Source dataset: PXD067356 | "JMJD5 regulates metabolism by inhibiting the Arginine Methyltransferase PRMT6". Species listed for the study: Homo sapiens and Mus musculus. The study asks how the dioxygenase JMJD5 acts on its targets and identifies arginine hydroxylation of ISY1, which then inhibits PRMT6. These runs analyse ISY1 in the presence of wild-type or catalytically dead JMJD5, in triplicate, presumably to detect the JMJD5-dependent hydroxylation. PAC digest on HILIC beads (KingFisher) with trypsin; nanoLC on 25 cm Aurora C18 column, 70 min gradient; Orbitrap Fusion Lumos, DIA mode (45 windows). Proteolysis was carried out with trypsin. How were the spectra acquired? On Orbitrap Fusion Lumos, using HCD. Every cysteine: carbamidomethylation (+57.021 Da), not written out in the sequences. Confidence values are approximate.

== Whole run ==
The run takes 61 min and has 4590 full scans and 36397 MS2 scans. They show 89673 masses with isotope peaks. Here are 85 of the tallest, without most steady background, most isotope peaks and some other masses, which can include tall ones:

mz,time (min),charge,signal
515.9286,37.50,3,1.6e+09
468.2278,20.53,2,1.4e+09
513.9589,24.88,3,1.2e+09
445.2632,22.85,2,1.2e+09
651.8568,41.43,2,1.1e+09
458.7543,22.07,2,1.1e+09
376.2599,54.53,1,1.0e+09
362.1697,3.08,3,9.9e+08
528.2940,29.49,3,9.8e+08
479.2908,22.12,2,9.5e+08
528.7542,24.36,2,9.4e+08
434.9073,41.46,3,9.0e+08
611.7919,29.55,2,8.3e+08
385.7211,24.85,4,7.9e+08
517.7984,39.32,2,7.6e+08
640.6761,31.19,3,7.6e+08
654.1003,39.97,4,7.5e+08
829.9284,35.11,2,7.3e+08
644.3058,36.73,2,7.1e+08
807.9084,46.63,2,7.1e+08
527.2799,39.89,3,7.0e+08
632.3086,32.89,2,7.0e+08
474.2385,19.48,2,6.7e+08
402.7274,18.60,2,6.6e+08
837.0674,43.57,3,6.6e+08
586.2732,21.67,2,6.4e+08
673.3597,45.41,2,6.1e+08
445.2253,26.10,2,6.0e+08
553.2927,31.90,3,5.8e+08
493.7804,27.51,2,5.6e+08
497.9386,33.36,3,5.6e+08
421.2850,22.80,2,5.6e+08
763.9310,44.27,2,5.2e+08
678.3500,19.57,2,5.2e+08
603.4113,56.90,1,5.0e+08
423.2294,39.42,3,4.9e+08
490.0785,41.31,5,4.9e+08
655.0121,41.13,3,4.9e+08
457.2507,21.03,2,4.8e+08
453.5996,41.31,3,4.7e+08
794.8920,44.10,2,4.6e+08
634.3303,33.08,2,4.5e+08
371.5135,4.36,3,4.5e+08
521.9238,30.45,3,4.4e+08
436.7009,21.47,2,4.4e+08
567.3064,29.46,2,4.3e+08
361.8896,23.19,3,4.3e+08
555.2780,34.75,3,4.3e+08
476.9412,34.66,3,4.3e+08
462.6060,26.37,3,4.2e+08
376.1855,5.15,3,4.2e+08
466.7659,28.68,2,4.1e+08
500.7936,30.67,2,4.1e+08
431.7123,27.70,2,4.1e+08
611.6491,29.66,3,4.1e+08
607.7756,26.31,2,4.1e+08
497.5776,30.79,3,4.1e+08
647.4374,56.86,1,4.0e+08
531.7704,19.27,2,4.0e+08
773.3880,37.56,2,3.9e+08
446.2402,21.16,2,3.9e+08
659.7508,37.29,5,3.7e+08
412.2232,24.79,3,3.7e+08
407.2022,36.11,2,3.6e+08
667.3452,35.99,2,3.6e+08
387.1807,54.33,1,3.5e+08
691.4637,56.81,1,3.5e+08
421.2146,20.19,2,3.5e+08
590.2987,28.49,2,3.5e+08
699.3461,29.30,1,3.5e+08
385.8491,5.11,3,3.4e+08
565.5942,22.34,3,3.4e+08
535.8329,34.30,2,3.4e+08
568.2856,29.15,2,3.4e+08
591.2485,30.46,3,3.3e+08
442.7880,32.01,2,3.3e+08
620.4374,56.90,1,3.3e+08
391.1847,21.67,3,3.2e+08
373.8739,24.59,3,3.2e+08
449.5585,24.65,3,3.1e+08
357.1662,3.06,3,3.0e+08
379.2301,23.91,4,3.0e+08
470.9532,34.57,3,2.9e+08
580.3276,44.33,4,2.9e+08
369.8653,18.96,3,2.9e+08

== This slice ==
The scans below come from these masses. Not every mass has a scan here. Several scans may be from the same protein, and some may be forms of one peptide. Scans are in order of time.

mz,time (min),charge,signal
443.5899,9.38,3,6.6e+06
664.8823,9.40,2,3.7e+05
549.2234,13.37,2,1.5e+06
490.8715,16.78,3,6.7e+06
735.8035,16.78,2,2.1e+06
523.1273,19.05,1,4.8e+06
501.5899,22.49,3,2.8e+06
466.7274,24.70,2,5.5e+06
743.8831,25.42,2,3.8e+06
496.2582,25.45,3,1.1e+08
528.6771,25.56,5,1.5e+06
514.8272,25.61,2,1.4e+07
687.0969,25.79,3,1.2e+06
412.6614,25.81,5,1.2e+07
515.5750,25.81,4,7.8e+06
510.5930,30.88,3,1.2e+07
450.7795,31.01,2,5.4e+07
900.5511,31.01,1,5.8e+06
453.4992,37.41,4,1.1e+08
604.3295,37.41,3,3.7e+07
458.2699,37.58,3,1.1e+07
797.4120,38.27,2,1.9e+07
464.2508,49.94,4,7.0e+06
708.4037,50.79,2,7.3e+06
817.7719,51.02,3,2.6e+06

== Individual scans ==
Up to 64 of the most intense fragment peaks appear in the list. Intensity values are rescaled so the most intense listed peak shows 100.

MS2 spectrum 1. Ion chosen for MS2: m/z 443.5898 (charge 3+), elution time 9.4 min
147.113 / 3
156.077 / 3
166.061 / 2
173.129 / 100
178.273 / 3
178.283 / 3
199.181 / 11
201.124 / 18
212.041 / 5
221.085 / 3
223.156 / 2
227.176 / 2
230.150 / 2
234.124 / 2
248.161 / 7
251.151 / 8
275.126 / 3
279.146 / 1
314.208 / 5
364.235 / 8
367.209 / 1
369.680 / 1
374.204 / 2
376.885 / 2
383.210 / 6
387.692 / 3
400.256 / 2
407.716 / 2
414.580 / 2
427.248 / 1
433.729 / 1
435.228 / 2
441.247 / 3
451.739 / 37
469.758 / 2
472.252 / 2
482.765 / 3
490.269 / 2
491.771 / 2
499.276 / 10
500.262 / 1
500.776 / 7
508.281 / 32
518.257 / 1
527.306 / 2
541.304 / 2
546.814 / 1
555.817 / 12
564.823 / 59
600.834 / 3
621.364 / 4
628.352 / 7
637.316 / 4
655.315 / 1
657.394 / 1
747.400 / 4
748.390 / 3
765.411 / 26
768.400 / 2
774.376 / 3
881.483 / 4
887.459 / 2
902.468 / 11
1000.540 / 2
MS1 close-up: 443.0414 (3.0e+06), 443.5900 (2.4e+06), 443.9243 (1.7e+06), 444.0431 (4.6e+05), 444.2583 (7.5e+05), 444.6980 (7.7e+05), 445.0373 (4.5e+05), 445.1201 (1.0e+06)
Peak labels: 147.113 y1 +K, 248.161 y2 +T, 472.252 y4 +SH, 628.352 y5 +R, 765.411 y6 +H, 383.210 y6²⁺, 902.468 y7 +H, 451.739 y7²⁺, 508.281 y8²⁺ +I, 564.823 y9²⁺ +I, 376.885 y9³⁺, 621.364 y10²⁺ +L, 414.580 y10³⁺, 201.124 b2 +SL, 314.208 b3 +I, 541.304 b9²⁺, 230.150 y2-H2O, 367.209 y3-H2O, 747.400 y6-H2O, 748.390 y6-NH3, 374.204 y6-H2O²⁺, 499.276 y8-H2O²⁺, 555.817 y9-H2O²⁺, 173.129 a2, 199.181 int. LI-CO, 223.156 int. IH-CO, 227.176 int. LI, 251.151 int. IH, 275.126 int. HH, 364.235 int. IIH, 518.257 int. HHRS
Suggested sequence: SLIIHHRSHTK
Est. probability: 99%

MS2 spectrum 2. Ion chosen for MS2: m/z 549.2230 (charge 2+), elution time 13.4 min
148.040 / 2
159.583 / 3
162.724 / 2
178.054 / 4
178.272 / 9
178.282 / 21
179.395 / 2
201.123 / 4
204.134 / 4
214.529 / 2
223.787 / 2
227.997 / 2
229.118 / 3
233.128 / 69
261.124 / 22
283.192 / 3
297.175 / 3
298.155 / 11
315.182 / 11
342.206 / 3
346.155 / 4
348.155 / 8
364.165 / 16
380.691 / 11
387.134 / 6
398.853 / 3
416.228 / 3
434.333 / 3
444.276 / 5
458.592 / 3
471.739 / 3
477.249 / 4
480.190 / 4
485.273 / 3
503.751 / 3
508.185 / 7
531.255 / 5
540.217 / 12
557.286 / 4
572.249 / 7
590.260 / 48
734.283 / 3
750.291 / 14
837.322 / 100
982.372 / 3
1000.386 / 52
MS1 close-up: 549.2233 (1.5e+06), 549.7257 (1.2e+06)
Peak labels: 204.134 y2 +GK, 364.165 y3 +C, 590.260 y5 +PE, 750.291 y6 +C, 837.322 y7 +S, 1000.386 y8 +Y, 261.124 b2 +PY, 348.155 b3 +S, 508.185 b4 +C, 734.283 b6 +PE, 346.155 y3-H2O, 572.249 y5-H2O, 982.372 y8-H2O, 233.128 a2, 480.190 a4, 540.217 precursor-H2O²⁺, 387.134 int. CPE
Suggested sequence: PYSCPECGK
Est. probability: 99%

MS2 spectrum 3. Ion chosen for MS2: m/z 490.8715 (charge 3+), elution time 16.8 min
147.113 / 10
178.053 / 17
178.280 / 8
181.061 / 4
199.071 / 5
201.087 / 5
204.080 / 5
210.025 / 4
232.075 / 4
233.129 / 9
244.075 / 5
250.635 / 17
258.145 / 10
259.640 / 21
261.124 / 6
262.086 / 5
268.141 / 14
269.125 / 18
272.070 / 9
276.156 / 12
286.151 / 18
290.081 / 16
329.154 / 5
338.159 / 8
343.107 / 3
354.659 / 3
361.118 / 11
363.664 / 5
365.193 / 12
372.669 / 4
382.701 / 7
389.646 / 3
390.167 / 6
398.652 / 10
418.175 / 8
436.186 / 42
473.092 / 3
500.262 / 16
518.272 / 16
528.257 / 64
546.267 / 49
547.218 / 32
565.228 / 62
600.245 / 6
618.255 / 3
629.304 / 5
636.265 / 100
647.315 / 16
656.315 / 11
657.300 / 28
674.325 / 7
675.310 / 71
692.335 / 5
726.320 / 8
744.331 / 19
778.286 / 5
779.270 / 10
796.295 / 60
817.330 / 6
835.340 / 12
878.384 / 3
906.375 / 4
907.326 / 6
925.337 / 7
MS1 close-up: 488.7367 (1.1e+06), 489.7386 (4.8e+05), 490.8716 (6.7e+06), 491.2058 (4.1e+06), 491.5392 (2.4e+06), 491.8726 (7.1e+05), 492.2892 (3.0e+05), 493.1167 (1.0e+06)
Peak labels: 147.113 y1 +K, 276.156 y2 +E, 436.186 y3 +C, 565.228 y4 +E, 636.265 y5 +A, 796.295 y6 +C, 398.652 y6²⁺, 925.337 y7 +E, 286.151 b2 +ER, 546.267 b4 +PY, 675.310 b5 +E, 338.159 b5²⁺, 835.340 b6 +C, 418.175 b6²⁺, 906.375 b7 +A, 258.145 y2-H2O, 547.218 y4-H2O, 618.255 y5-H2O, 778.286 y6-H2O, 779.270 y6-NH3, 389.646 y6-H2O²⁺, 907.326 y7-H2O, 268.141 b2-H2O, 269.125 b2-NH3, 365.193 b3-H2O, 528.257 b4-H2O, 657.300 b5-H2O, 329.154 b5-H2O²⁺, 817.330 b6-H2O, 518.272 a4, 647.315 a5, 878.384 a7, 201.087 int. AE, 204.080 int. CA-CO, 232.075 int. CA, 233.129 int. PY-CO, 261.124 int. PY, 262.086 int. EC-CO, 272.070 int. EC-H2O, 290.081 int. EC, 343.107 int. ECA-H2O, 361.118 int. ECA, 390.167 int. PYE
Suggested sequence: ERPYECAECEK
Est. probability: 99%

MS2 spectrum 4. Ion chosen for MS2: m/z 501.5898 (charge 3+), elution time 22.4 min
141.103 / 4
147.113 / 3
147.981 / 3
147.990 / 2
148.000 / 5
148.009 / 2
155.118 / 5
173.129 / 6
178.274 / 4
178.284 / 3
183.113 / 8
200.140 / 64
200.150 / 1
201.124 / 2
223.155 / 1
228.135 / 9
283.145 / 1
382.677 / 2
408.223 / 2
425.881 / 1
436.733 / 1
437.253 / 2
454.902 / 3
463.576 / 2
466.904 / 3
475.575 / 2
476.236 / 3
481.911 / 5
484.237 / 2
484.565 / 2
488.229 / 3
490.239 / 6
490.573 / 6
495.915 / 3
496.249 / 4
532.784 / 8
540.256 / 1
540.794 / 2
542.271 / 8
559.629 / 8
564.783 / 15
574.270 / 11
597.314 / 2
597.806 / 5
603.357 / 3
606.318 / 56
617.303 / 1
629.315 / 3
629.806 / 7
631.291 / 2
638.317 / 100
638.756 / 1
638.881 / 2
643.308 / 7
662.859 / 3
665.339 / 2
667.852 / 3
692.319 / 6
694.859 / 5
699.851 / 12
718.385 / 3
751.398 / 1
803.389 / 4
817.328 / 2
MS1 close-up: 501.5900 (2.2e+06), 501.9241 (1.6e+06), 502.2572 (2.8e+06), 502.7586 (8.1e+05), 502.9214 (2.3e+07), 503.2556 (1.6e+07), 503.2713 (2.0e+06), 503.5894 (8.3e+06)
Peak labels: 147.113 y1 +K, 665.339 y5, 564.783 y9²⁺, 638.317 y10²⁺ +F, 425.881 y10³⁺, 694.859 y11²⁺ +I, 463.576 y11³⁺, 228.135 b2 +NI, 532.784 y9-CH4SO²⁺, 606.318 y10-CH4SO²⁺, 629.315 y10-H2O²⁺, 629.806 y10-NH3²⁺, 662.859 y11-CH4SO²⁺, 200.140 a2, 495.915 precursor-NH3³⁺, 496.249 precursor-NH3³⁺ 13C
Suggested sequence: NIFGRYSSQRM[Oxidation]K
Est. probability: 99%

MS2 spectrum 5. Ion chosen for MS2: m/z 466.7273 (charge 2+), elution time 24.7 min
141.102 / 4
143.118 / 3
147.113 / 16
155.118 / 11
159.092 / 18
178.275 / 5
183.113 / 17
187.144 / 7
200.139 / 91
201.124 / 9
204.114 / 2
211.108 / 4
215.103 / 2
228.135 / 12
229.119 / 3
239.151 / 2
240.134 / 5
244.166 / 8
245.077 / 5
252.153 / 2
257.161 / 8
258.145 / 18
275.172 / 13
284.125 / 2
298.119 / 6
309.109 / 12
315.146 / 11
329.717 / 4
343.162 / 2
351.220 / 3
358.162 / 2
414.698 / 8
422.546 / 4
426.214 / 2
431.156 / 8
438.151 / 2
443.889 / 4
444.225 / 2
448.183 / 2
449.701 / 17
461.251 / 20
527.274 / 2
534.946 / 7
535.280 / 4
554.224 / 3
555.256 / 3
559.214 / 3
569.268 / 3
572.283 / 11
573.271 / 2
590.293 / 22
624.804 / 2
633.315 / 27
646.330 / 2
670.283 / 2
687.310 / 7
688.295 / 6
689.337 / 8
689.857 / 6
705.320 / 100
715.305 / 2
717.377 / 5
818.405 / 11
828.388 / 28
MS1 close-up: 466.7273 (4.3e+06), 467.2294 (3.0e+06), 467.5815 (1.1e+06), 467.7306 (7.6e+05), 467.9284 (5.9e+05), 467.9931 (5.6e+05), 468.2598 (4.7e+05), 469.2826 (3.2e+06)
Peak labels: 147.113 y1 +K, 275.172 y2 +Q, 461.251 y3 +W, 590.293 y4 +E, 705.320 y5 +D, 818.405 y6 +L, 228.135 b2 +NL, 343.162 b3 +D, 257.161 y2-H2O, 258.145 y2-NH3, 444.225 y3-NH3, 572.283 y4-H2O, 573.271 y4-NH3, 687.310 y5-H2O, 688.295 y5-NH3, 211.108 b2-NH3, 200.139 a2, 201.124 int. LD-CO, 229.119 int. LD, 245.077 int. DE, 315.146 int. WQ, 358.162 int. LDE, 431.156 int. DEW, 559.214 int. DEWQ, 159.092 Imm-W
Suggested sequence: NLDEWQK
Est. probability: 99%

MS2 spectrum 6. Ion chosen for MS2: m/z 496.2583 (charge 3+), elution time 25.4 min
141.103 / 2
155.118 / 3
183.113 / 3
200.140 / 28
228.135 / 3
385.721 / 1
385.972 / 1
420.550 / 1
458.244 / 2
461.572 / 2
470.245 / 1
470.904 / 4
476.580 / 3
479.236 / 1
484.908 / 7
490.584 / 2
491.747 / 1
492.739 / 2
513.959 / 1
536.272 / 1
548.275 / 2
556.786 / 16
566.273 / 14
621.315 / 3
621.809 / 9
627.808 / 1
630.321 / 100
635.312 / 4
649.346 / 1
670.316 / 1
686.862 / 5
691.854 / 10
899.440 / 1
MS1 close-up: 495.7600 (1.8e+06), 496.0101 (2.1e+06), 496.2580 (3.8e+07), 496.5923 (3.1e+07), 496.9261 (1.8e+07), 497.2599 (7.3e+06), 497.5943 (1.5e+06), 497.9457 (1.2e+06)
Relative to scan 4, the neutral mass is about 15.99 Da lighter. The peaks in common include scan 4's b2. Moved by the same mass, divided by the ion's charge: scan 4's y5 to 649.346, y9²⁺ to 556.786, y10²⁺ to 630.321, y10³⁺ to 420.550, y11²⁺ to 686.862.
Peak labels: 649.346 y5, 899.440 y7 +YS, 556.786 y9²⁺ +GR, 630.321 y10²⁺ +F, 420.550 y10³⁺, 686.862 y11²⁺ +I, 458.244 y11³⁺, 228.135 b2 +NI, 548.275 y9-NH3²⁺, 621.315 y10-H2O²⁺, 621.809 y10-NH3²⁺, 200.140 a2, 490.584 precursor-NH3³⁺
Suggested sequence: NIFGRYSSQRMK
Est. probability: 90%

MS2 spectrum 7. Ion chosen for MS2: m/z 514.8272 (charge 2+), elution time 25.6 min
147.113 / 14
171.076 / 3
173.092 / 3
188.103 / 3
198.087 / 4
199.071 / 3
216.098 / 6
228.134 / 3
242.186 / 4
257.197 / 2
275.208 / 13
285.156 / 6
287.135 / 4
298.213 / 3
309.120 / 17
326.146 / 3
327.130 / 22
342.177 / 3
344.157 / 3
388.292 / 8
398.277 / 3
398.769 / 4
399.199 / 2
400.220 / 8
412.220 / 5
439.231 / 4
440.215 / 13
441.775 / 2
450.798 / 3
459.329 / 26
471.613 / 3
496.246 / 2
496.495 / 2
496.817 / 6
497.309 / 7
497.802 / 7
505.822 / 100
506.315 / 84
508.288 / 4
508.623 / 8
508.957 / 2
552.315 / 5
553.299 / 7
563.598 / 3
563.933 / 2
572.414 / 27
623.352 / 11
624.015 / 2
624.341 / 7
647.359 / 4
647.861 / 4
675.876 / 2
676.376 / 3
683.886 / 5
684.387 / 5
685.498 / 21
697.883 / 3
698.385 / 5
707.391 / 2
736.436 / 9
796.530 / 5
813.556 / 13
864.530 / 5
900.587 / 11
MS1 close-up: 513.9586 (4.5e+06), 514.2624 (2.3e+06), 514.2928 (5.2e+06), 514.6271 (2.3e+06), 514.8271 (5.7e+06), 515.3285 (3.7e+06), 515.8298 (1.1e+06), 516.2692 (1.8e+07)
Peak labels: 147.113 y1 +K, 275.208 y2 +K, 388.292 y3 +L, 459.329 y4 +A, 572.414 y5 +L, 685.498 y6 +L, 813.556 y7 +Q, 900.587 y8 +S, 450.798 y8²⁺, 216.098 b2 +QS, 344.157 b3 +Q, 441.775 b8²⁺, 257.197 y2-H2O, 796.530 y7-NH3, 398.769 y7-NH3²⁺, 198.087 b2-H2O, 199.071 b2-NH3, 326.146 b3-H2O, 327.130 b3-NH3, 439.231 b4-H2O, 440.215 b4-NH3, 552.315 b5-H2O, 553.299 b5-NH3, 623.352 b6-H2O, 624.341 b6-NH3, 736.436 b7-H2O, 864.530 b8-H2O, 188.103 a2, 505.822 precursor-H2O²⁺, 506.315 precursor-NH3²⁺, 242.186 int. LK, 298.213 int. LLA
Suggested sequence: QSQLLALKK
Est. probability: 99%

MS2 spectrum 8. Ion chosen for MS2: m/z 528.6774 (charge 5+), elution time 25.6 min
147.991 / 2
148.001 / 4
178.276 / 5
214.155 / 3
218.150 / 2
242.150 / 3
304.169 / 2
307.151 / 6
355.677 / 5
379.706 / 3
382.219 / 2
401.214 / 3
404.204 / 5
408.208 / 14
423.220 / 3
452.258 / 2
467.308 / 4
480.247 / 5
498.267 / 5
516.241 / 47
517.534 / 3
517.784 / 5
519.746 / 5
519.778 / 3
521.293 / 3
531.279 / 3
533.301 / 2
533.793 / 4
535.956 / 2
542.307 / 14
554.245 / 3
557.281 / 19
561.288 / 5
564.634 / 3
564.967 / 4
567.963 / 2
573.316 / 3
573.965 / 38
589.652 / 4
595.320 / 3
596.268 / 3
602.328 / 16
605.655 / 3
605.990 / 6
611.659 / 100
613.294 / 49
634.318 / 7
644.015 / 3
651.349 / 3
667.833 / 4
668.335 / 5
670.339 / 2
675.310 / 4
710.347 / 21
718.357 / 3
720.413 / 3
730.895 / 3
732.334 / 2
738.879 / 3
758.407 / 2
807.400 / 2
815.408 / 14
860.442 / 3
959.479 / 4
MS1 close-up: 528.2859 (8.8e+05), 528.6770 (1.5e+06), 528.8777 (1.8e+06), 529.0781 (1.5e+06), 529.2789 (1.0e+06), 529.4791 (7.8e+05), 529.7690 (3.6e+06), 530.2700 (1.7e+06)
Peak labels: 516.241 y4, 613.294 y5 +P, 307.151 y5²⁺, 710.347 y6 +P, 355.677 y6²⁺, 807.400 y7 +P, 404.204 y7²⁺, 651.349 y11²⁺, 758.407 b6, 379.706 b6²⁺, 423.220 b7²⁺ +S, 959.479 b9 +GG, 480.247 b9²⁺, 557.281 b11²⁺ +PG, 634.318 b13²⁺ +PG, 718.357 b15²⁺ +AP, 531.279 b16³⁺ +R, 860.442 b17²⁺ +Q, 573.965 b17³⁺, 611.659 b18³⁺ +L, 644.015 b19³⁺ +P, 596.268 y5-NH3, 214.155 int. QL-CO, 242.150 int. QL, 382.219 int. PRQ
Suggested sequence: DHLRVHSGGPGPGAPRQLPPPPERD
Est. probability: 99%

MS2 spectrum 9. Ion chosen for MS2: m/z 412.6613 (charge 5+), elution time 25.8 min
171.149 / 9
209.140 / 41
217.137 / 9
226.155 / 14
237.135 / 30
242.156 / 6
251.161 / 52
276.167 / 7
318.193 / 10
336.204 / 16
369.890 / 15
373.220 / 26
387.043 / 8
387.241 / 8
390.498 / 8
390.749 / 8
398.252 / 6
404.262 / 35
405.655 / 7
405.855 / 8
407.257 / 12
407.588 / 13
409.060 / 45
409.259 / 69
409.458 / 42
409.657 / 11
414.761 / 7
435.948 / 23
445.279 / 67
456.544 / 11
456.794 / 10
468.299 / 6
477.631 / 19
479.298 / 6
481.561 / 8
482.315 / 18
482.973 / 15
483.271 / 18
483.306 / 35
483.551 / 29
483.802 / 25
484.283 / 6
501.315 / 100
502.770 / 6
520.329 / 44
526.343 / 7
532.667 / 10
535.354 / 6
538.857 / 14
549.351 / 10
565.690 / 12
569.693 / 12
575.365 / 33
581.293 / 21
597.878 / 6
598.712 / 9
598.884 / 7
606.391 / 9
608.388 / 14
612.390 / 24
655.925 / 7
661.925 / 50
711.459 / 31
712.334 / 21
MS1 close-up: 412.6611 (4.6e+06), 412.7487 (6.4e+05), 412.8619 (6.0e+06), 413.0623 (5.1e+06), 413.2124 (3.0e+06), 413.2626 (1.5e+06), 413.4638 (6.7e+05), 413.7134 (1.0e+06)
Peak labels: 404.262 y3 +TRK, 501.315 y4 +P, 251.161 y4²⁺, 526.343 y13³⁺, 575.365 y14³⁺ +F, 608.388 y15³⁺ +V, 237.135 b2 +HV, 336.204 b3 +V, 483.271 b4 +F, 369.890 b9³⁺, 407.588 b10³⁺ +I, 445.279 b11³⁺ +L, 477.631 b12³⁺ +P, 520.329 b13³⁺ +K, 483.306 y4-H2O, 484.283 y4-NH3, 242.156 y4-H2O²⁺, 612.390 y5-NH3, 318.193 b3-H2O, 209.140 a2, 409.060 precursor-H2O⁵⁺, 409.259 precursor-NH3⁵⁺, 226.155 int. PK, 409.458 precursor-NH3⁵⁺ 13C, 409.657 precursor-NH3⁵⁺ 13C2
Suggested sequence: HVVFIAQRRILPKPTRK
Est. probability: 99%

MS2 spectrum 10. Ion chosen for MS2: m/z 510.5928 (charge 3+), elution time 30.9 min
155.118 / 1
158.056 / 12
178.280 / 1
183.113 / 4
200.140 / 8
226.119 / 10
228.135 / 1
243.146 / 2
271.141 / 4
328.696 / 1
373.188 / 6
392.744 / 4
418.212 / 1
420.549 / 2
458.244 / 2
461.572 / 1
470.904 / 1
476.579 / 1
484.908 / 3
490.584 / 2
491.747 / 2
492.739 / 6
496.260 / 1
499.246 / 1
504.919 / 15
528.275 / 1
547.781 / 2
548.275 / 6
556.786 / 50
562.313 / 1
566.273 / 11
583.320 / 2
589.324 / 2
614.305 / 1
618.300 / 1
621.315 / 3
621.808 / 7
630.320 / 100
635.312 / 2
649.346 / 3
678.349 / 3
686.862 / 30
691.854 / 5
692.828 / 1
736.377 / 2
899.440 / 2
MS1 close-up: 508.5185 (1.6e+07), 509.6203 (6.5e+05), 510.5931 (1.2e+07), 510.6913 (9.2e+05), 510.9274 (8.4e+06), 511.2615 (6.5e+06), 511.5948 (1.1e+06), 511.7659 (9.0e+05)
Compared with scan 6, the neutral mass is about 43.00 Da heavier. Shared peaks include that scan's y5, y7, y9²⁺, y10²⁺, y10³⁺, y11²⁺ and y11³⁺. Shifted by that mass: scan 6's b2 to 271.141.
Peak labels: 562.313 y4, 649.346 y5 +S, 736.377 y6 +S, 899.440 y7 +Y, 528.275 y8²⁺ +R, 556.786 y9²⁺ +G, 630.320 y10²⁺ +F, 420.549 y10³⁺, 686.862 y11²⁺ +I, 458.244 y11³⁺, 158.056 b1 +[Carbamyl]-N, 271.141 b2 +I, 418.212 b3 +F, 547.781 y9-H2O²⁺, 548.275 y9-NH3²⁺, 621.315 y10-H2O²⁺, 621.808 y10-NH3²⁺, 678.349 y11-NH3²⁺, 614.305 b5-NH3, 618.300 b10-NH3²⁺, 243.146 a2, 504.919 precursor-NH3³⁺
Suggested sequence: [Carbamyl]-NIFGRYSSQRMK
Est. probability: 90%

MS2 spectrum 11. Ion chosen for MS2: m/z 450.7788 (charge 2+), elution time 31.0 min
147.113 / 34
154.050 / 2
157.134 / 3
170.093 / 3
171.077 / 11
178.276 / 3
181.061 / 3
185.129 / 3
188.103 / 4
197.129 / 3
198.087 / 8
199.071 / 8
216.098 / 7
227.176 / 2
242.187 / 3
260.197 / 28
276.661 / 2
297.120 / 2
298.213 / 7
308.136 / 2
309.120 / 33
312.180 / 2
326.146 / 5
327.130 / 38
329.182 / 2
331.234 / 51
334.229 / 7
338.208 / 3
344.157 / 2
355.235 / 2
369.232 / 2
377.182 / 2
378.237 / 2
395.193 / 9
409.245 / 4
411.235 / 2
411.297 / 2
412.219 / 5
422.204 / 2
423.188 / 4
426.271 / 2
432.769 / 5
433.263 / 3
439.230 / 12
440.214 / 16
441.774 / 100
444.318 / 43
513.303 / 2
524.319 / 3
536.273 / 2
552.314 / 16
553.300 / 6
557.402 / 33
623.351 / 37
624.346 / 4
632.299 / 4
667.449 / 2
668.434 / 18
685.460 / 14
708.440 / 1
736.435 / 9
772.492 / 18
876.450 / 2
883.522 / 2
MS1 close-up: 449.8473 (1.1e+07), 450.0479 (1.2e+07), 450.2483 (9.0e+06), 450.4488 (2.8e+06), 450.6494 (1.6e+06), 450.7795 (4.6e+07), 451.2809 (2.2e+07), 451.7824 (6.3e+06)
Compared with scan 7, the neutral mass is about 128.10 Da lighter. The peaks in common include that scan's b2, b3 and y1. Shifted by that mass: scan 7's y3 to 260.197 (y2 here), y4 to 331.234 (y3 here), y5 to 444.318 (y4 here), y6 to 557.402 (y5 here), y7 to 685.460 (y6 here).
Peak labels: 147.113 y1 +K, 260.197 y2 +L, 331.234 y3 +A, 444.318 y4 +L, 557.402 y5 +L, 685.460 y6 +Q, 772.492 y7 +S, 216.098 b2 +QS, 344.157 b3 +Q, 242.187 y2-H2O, 668.434 y6-NH3, 378.237 y7-NH3²⁺, 198.087 b2-H2O, 199.071 b2-NH3, 326.146 b3-H2O, 327.130 b3-NH3, 439.230 b4-H2O, 440.214 b4-NH3, 552.314 b5-H2O, 553.300 b5-NH3, 623.351 b6-H2O, 736.435 b7-H2O, 188.103 a2, 441.774 precursor-H2O²⁺, 157.134 int. LA-CO, 185.129 int. LA, 227.176 int. LL, 298.213 int. LLA, 329.182 int. SQL, 355.235 int. QLL, 411.297 int. LLAL, 426.271 int. QLLA
Suggested sequence: QSQLLALK
Est. probability: 99%

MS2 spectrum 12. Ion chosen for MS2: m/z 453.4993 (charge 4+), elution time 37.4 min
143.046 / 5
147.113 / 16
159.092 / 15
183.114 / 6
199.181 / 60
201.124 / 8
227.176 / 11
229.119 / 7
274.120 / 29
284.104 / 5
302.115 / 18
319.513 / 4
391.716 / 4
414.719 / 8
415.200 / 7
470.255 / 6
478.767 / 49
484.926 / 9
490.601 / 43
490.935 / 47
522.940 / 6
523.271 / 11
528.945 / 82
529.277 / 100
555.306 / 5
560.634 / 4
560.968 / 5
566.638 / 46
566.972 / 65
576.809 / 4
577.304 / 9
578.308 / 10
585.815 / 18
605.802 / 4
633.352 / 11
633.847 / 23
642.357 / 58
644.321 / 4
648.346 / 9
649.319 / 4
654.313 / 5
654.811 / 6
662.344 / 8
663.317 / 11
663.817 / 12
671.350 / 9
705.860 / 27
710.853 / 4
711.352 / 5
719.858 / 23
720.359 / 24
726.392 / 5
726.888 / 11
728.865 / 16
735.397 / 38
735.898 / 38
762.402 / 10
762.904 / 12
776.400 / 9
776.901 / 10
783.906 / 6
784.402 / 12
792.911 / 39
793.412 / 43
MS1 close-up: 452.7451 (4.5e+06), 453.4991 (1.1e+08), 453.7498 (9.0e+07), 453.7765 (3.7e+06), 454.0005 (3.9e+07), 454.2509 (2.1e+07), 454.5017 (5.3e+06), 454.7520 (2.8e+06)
Peak labels: 147.113 y1 +K, 644.321 y5, 478.767 y7²⁺ +RR, 319.513 y7³⁺, 585.815 y9²⁺ +VD, 642.357 y10²⁺ +L, 735.397 y11²⁺ +W, 490.601 y11³⁺, 792.911 y12²⁺ +D, 528.945 y12³⁺, 566.638 y13³⁺ +L, 227.176 b2 +LL, 776.400 b12²⁺, 470.255 y7-NH3²⁺, 576.809 y9-H2O²⁺, 577.304 y9-NH3²⁺, 633.352 y10-H2O²⁺, 633.847 y10-NH3²⁺, 726.392 y11-H2O²⁺, 726.888 y11-NH3²⁺, 783.906 y12-H2O²⁺, 784.402 y12-NH3²⁺, 199.181 a2, 183.114 int. SL-H2O, 201.124 int. SL, 229.119 int. LD, 274.120 int. DW-CO, 302.115 int. DW, 415.200 int. LDW, 159.092 Imm-W, 490.935 y11³⁺ 13C, 529.277 y12³⁺ 13C, 566.972 y13³⁺ 13C, 735.898 y11²⁺ 13C, 776.901 b12²⁺ 13C, 793.412 y12²⁺ 13C
Suggested sequence: LLDWLVDRRHCSLK
Est. probability: 99%

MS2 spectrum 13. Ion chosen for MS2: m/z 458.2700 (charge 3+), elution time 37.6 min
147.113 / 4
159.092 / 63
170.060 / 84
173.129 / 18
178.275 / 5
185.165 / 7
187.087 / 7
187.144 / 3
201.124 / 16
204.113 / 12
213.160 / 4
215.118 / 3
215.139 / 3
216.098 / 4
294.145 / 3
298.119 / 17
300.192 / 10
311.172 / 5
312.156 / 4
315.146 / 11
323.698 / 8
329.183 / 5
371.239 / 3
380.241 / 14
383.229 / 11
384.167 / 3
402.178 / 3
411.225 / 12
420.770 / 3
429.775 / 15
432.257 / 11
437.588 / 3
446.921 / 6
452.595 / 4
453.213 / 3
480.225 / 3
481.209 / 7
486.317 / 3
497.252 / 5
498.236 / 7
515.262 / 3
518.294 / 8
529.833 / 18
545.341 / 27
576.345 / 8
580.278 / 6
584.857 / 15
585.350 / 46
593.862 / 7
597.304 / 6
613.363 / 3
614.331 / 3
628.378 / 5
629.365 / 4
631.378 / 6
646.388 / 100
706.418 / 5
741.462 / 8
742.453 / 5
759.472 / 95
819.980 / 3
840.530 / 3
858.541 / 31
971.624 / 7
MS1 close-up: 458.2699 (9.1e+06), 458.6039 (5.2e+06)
Peak labels: 147.113 y1 +K, 432.257 y3 +RE, 545.341 y4 +I, 646.388 y5 +T, 323.698 y5²⁺, 759.472 y6 +L, 380.241 y6²⁺, 858.541 y7 +V, 429.775 y7²⁺, 971.624 y8 +L, 486.317 y8²⁺, 529.833 y9²⁺ +S, 593.862 y10²⁺ +Q, 315.146 b2 +WQ, 402.178 b3 +S, 515.262 b4 +L, 614.331 b5 +V, 628.378 y5-H2O, 629.365 y5-NH3, 741.462 y6-H2O, 742.453 y6-NH3, 371.239 y6-H2O²⁺, 840.530 y7-H2O, 420.770 y7-H2O²⁺, 584.857 y10-H2O²⁺, 585.350 y10-NH3²⁺, 298.119 b2-NH3, 384.167 b3-H2O, 497.252 b4-H2O, 498.236 b4-NH3, 597.304 b5-NH3, 452.595 precursor-NH3³⁺, 173.129 int. SL-CO, 185.165 int. LV-CO, 187.144 int. LT-CO, 201.124 int. SL, 213.160 int. LV, 215.139 int. LT, 216.098 int. QS, 300.192 int. SLV, 311.172 int. QSL-H2O, 329.183 int. QSL, 159.092 Imm-W
Suggested sequence: WQSLVLTIREK
Est. probability: 99%

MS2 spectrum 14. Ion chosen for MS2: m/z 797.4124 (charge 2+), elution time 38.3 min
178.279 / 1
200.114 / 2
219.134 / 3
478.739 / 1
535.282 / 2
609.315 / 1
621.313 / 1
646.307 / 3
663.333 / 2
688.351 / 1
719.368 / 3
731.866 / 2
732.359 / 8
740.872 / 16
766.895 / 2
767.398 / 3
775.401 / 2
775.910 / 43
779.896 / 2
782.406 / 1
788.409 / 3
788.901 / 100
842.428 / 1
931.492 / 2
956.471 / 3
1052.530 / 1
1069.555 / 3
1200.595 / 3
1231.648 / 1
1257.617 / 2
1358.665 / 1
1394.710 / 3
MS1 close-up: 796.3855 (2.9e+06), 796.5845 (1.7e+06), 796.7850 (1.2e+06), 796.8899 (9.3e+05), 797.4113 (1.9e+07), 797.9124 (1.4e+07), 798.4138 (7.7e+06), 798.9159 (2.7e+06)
Peak labels: 219.134 y2 +SL, 931.492 y9, 1231.648 y12 +SGR, 1394.710 y13 +Y, 200.114 b1 +[Carbamyl]-R, 663.333 b5, 609.315 b10²⁺, 688.351 b12²⁺ +GT, 731.866 b13²⁺ +S, 646.307 b5-NH3, 842.428 b7-NH3, 956.471 b8-NH3, 478.739 b8-NH3²⁺, 1069.555 b9-NH3, 535.282 b9-NH3²⁺, 1200.595 b10-NH3, 1257.617 b11-NH3, 1358.665 b12-NH3, 788.409 precursor-H2O²⁺, 788.901 precursor-NH3²⁺
Suggested sequence: [Carbamyl]-RYSGRPVNLMGTSL
Est. probability: 35%
Also possible: none of these (65%)

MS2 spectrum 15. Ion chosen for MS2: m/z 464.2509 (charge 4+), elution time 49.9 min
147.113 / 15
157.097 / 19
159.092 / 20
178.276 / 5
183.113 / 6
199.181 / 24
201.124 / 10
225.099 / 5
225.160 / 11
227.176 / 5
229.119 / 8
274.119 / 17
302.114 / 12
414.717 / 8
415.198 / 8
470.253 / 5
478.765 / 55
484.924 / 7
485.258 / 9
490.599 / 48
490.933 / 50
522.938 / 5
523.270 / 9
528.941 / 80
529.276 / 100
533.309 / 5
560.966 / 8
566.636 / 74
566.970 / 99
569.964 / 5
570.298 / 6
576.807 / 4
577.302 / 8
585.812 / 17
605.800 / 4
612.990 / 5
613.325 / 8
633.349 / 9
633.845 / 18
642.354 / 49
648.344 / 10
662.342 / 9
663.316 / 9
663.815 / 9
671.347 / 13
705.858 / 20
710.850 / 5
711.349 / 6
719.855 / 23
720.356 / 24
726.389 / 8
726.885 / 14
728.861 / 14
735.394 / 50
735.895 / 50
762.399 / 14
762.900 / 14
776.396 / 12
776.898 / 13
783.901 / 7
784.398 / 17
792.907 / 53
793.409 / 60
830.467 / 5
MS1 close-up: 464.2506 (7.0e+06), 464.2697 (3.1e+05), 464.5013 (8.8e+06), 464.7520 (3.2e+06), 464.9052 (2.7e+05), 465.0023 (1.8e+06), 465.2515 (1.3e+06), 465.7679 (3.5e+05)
Against scan 12, the neutral mass is about 43.01 Da heavier. Recurring here: that scan's y7²⁺, y9²⁺, y10²⁺, y11²⁺, y11³⁺, y12²⁺, y12³⁺ and y13³⁺.
Peak labels: 147.113 y1 +K, 478.765 y7²⁺, 585.812 y9²⁺ +VD, 642.354 y10²⁺ +L, 735.394 y11²⁺ +W, 490.599 y11³⁺, 792.907 y12²⁺ +D, 528.941 y12³⁺, 566.636 y13³⁺ +L, 157.097 b1 +[Carbamyl]-L, 569.964 b13³⁺, 470.253 y7-NH3²⁺, 576.807 y9-H2O²⁺, 577.302 y9-NH3²⁺, 633.349 y10-H2O²⁺, 633.845 y10-NH3²⁺, 726.389 y11-H2O²⁺, 726.885 y11-NH3²⁺, 783.901 y12-H2O²⁺, 784.398 y12-NH3²⁺, 183.113 int. SL-H2O, 201.124 int. SL, 229.119 int. LD, 274.119 int. DW-CO, 302.114 int. DW, 415.198 int. LDW, 159.092 Imm-W, 490.933 y11³⁺ 13C, 529.276 y12³⁺ 13C, 566.970 y13³⁺ 13C, 570.298 b13³⁺ 13C, 735.895 y11²⁺ 13C, 793.409 y12²⁺ 13C
Suggested sequence: [Carbamyl]-LLDWLVDRRHCSLK
Est. probability: 75%
Also possible: none of these (25%)

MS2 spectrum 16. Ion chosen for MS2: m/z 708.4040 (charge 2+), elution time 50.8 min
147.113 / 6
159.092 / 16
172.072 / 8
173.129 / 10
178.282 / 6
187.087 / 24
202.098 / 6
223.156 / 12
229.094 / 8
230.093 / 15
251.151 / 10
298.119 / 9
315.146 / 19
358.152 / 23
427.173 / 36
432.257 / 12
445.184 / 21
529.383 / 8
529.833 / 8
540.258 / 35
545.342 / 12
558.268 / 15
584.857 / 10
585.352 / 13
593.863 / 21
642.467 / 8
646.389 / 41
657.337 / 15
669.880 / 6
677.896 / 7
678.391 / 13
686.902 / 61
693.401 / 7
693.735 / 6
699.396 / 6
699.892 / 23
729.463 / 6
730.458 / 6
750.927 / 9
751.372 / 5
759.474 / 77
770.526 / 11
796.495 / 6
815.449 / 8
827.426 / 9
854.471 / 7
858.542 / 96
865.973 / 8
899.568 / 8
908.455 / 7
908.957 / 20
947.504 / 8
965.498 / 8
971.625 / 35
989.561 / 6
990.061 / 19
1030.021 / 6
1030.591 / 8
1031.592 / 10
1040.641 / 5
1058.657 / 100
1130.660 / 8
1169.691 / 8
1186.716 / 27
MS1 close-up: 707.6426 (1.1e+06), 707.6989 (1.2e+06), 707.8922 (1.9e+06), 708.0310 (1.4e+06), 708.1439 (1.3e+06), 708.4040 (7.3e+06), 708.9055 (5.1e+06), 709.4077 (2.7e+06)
Against scan 13, the neutral mass is about 43.01 Da heavier. Shared peaks include that scan's y3, y4, y5, y6, y7, y8, y9²⁺ and y10²⁺. Shifted by that mass: scan 13's b2 to 358.152, b3 to 445.184, b4 to 558.268, b5 to 657.337.
Peak labels: 147.113 y1 +K, 432.257 y3 +RE, 545.342 y4 +I, 646.389 y5 +T, 759.474 y6 +L, 858.542 y7 +V, 971.625 y8 +L, 1058.657 y9 +S, 529.833 y9²⁺, 1186.716 y10 +Q, 593.863 y10²⁺, 230.093 b1 +[Carbamyl]-W, 358.152 b2 +Q, 445.184 b3 +S, 558.268 b4 +L, 657.337 b5 +V, 1040.641 y9-H2O, 1169.691 y10-NH3, 584.857 y10-H2O²⁺, 585.352 y10-NH3²⁺, 427.173 b3-H2O, 540.258 b4-H2O, 202.098 a1, 699.396 precursor-H2O²⁺, 699.892 precursor-NH3²⁺, 159.092 Imm-W
Suggested sequence: [Carbamyl]-WQSLVLTIREK
Est. probability: 90%

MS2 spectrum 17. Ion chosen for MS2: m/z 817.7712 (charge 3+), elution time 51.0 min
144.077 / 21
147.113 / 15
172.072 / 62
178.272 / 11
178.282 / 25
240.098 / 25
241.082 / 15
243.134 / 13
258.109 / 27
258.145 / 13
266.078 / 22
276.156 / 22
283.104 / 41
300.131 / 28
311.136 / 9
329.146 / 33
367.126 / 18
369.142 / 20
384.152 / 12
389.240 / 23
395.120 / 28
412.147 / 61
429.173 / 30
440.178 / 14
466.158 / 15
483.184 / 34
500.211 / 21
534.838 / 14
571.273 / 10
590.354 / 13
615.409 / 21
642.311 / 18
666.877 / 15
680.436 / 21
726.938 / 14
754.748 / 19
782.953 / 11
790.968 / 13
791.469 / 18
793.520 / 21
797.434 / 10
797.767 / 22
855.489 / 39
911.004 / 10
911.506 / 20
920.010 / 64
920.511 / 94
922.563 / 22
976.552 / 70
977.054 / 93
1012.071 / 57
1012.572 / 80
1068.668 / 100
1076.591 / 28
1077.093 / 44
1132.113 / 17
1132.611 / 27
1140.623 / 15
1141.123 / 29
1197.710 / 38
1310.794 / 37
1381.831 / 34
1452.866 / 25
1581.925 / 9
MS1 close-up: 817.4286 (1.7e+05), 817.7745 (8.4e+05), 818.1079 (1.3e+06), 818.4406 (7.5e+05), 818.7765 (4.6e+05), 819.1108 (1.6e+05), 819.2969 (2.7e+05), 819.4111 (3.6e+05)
Peak labels: 147.113 y1 +K, 276.156 y2 +E, 389.240 y3 +L, 615.409 y5 +LL, 1068.668 y9, 534.838 y9²⁺, 1197.710 y10 +E, 1310.794 y11 +L, 1381.831 y12 +A, 1452.866 y13 +A, 726.938 y13²⁺, 790.968 y14²⁺ +Q, 855.489 y15²⁺ +E, 920.010 y16²⁺ +E, 976.552 y17²⁺ +L, 1012.071 y18²⁺ +A, 1076.591 y19²⁺ +E, 1140.623 y20²⁺ +Q, 172.072 b1 +[Carbamyl]-Q, 300.131 b2 +Q, 429.173 b3 +E, 500.211 b4 +A, 258.145 y2-H2O, 590.354 y10-H2O²⁺, 911.004 y16-H2O²⁺, 1132.113 y20-NH3²⁺, 283.104 b2-NH3, 412.147 b3-NH3, 483.184 b4-NH3, 144.077 a1, 240.098 int. QE-H2O, 243.134 int. LE, 258.109 int. QE, 311.136 int. QEA-H2O, 329.146 int. QEA, 680.436 int. PKLDLL, 791.469 y14²⁺ 13C, 911.506 y16-H2O²⁺ 13C, 920.511 y16²⁺ 13C, 977.054 y17²⁺ 13C, 1012.572 y18²⁺ 13C, 1077.093 y19²⁺ 13C, 1132.611 y20-NH3²⁺ 13C, 1141.123 y20²⁺ 13C
Suggested sequence: [Carbamyl]-QQEALEEQAALEPKLDLLLEK
Est. probability: 75%
Also possible: none of these (25%)

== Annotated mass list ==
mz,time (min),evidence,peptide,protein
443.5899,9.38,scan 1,SLIIHHRSHTK,ZNF282
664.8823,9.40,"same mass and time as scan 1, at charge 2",SLIIHHRSHTK,ZNF282
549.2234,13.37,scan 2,PYSCPECGK,ZNF282 (or a close relative)
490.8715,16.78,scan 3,ERPYECAECEK,ZNF282
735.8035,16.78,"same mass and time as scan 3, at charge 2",ERPYECAECEK,ZNF282
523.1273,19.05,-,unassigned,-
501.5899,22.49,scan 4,NIFGRYSSQRM[Oxidation]K,CDK5RAP3
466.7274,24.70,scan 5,NLDEWQK,ZNF282
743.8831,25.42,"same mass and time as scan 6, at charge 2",NIFGRYSSQRMK,CDK5RAP3
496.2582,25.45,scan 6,NIFGRYSSQRMK,CDK5RAP3
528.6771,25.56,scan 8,DHLRVHSGGPGPGAPRQLPPPPERD,ZNF282
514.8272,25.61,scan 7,QSQLLALKK,CDK5RAP3
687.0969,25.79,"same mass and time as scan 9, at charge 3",HVVFIAQRRILPKPTRK,RPS7
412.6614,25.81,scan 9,HVVFIAQRRILPKPTRK,RPS7
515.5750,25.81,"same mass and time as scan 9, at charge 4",HVVFIAQRRILPKPTRK,RPS7
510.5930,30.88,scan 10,[Carbamyl]-NIFGRYSSQRMK,CDK5RAP3
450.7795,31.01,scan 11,QSQLLALK,CDK5RAP3
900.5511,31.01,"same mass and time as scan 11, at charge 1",QSQLLALK,CDK5RAP3
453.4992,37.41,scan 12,LLDWLVDRRHCSLK,CDK5RAP3
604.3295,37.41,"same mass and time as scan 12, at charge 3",LLDWLVDRRHCSLK,CDK5RAP3
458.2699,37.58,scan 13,WQSLVLTIREK,CDK5RAP3
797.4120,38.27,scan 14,[Carbamyl]-RYSGRPVNLMGTSL (only a guess),"CDK5RAP3, if the peptide is right"
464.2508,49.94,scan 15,[Carbamyl]-LLDWLVDRRHCSLK (uncertain),"CDK5RAP3, if the peptide is right"
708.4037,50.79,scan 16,[Carbamyl]-WQSLVLTIREK,CDK5RAP3
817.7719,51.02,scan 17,[Carbamyl]-QQEALEEQAALEPKLDLLLEK (uncertain),"CDK5RAP3, if the peptide is right"

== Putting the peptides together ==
- Scans 1, 2, 3, 5 and 8: 5 peptides of Zinc finger protein 282 (ZNF282, Q9UDV7). These scans cover residues 214-220, 517-525, 532-553 and 647-671 of its 671 residues. 1 of the peptides could also come from a close relative.
- Scans 4, 6, 7, 10, 11, 12, 13 and 16: 5 peptides of CDK5 regulatory subunit-associated protein 3 (CDK5RAP3, Q96JB5). These scans cover residues 16-40, 84-95 and 443-451 of its 506 residues. Scans 14, 15 and 17 may belong here too.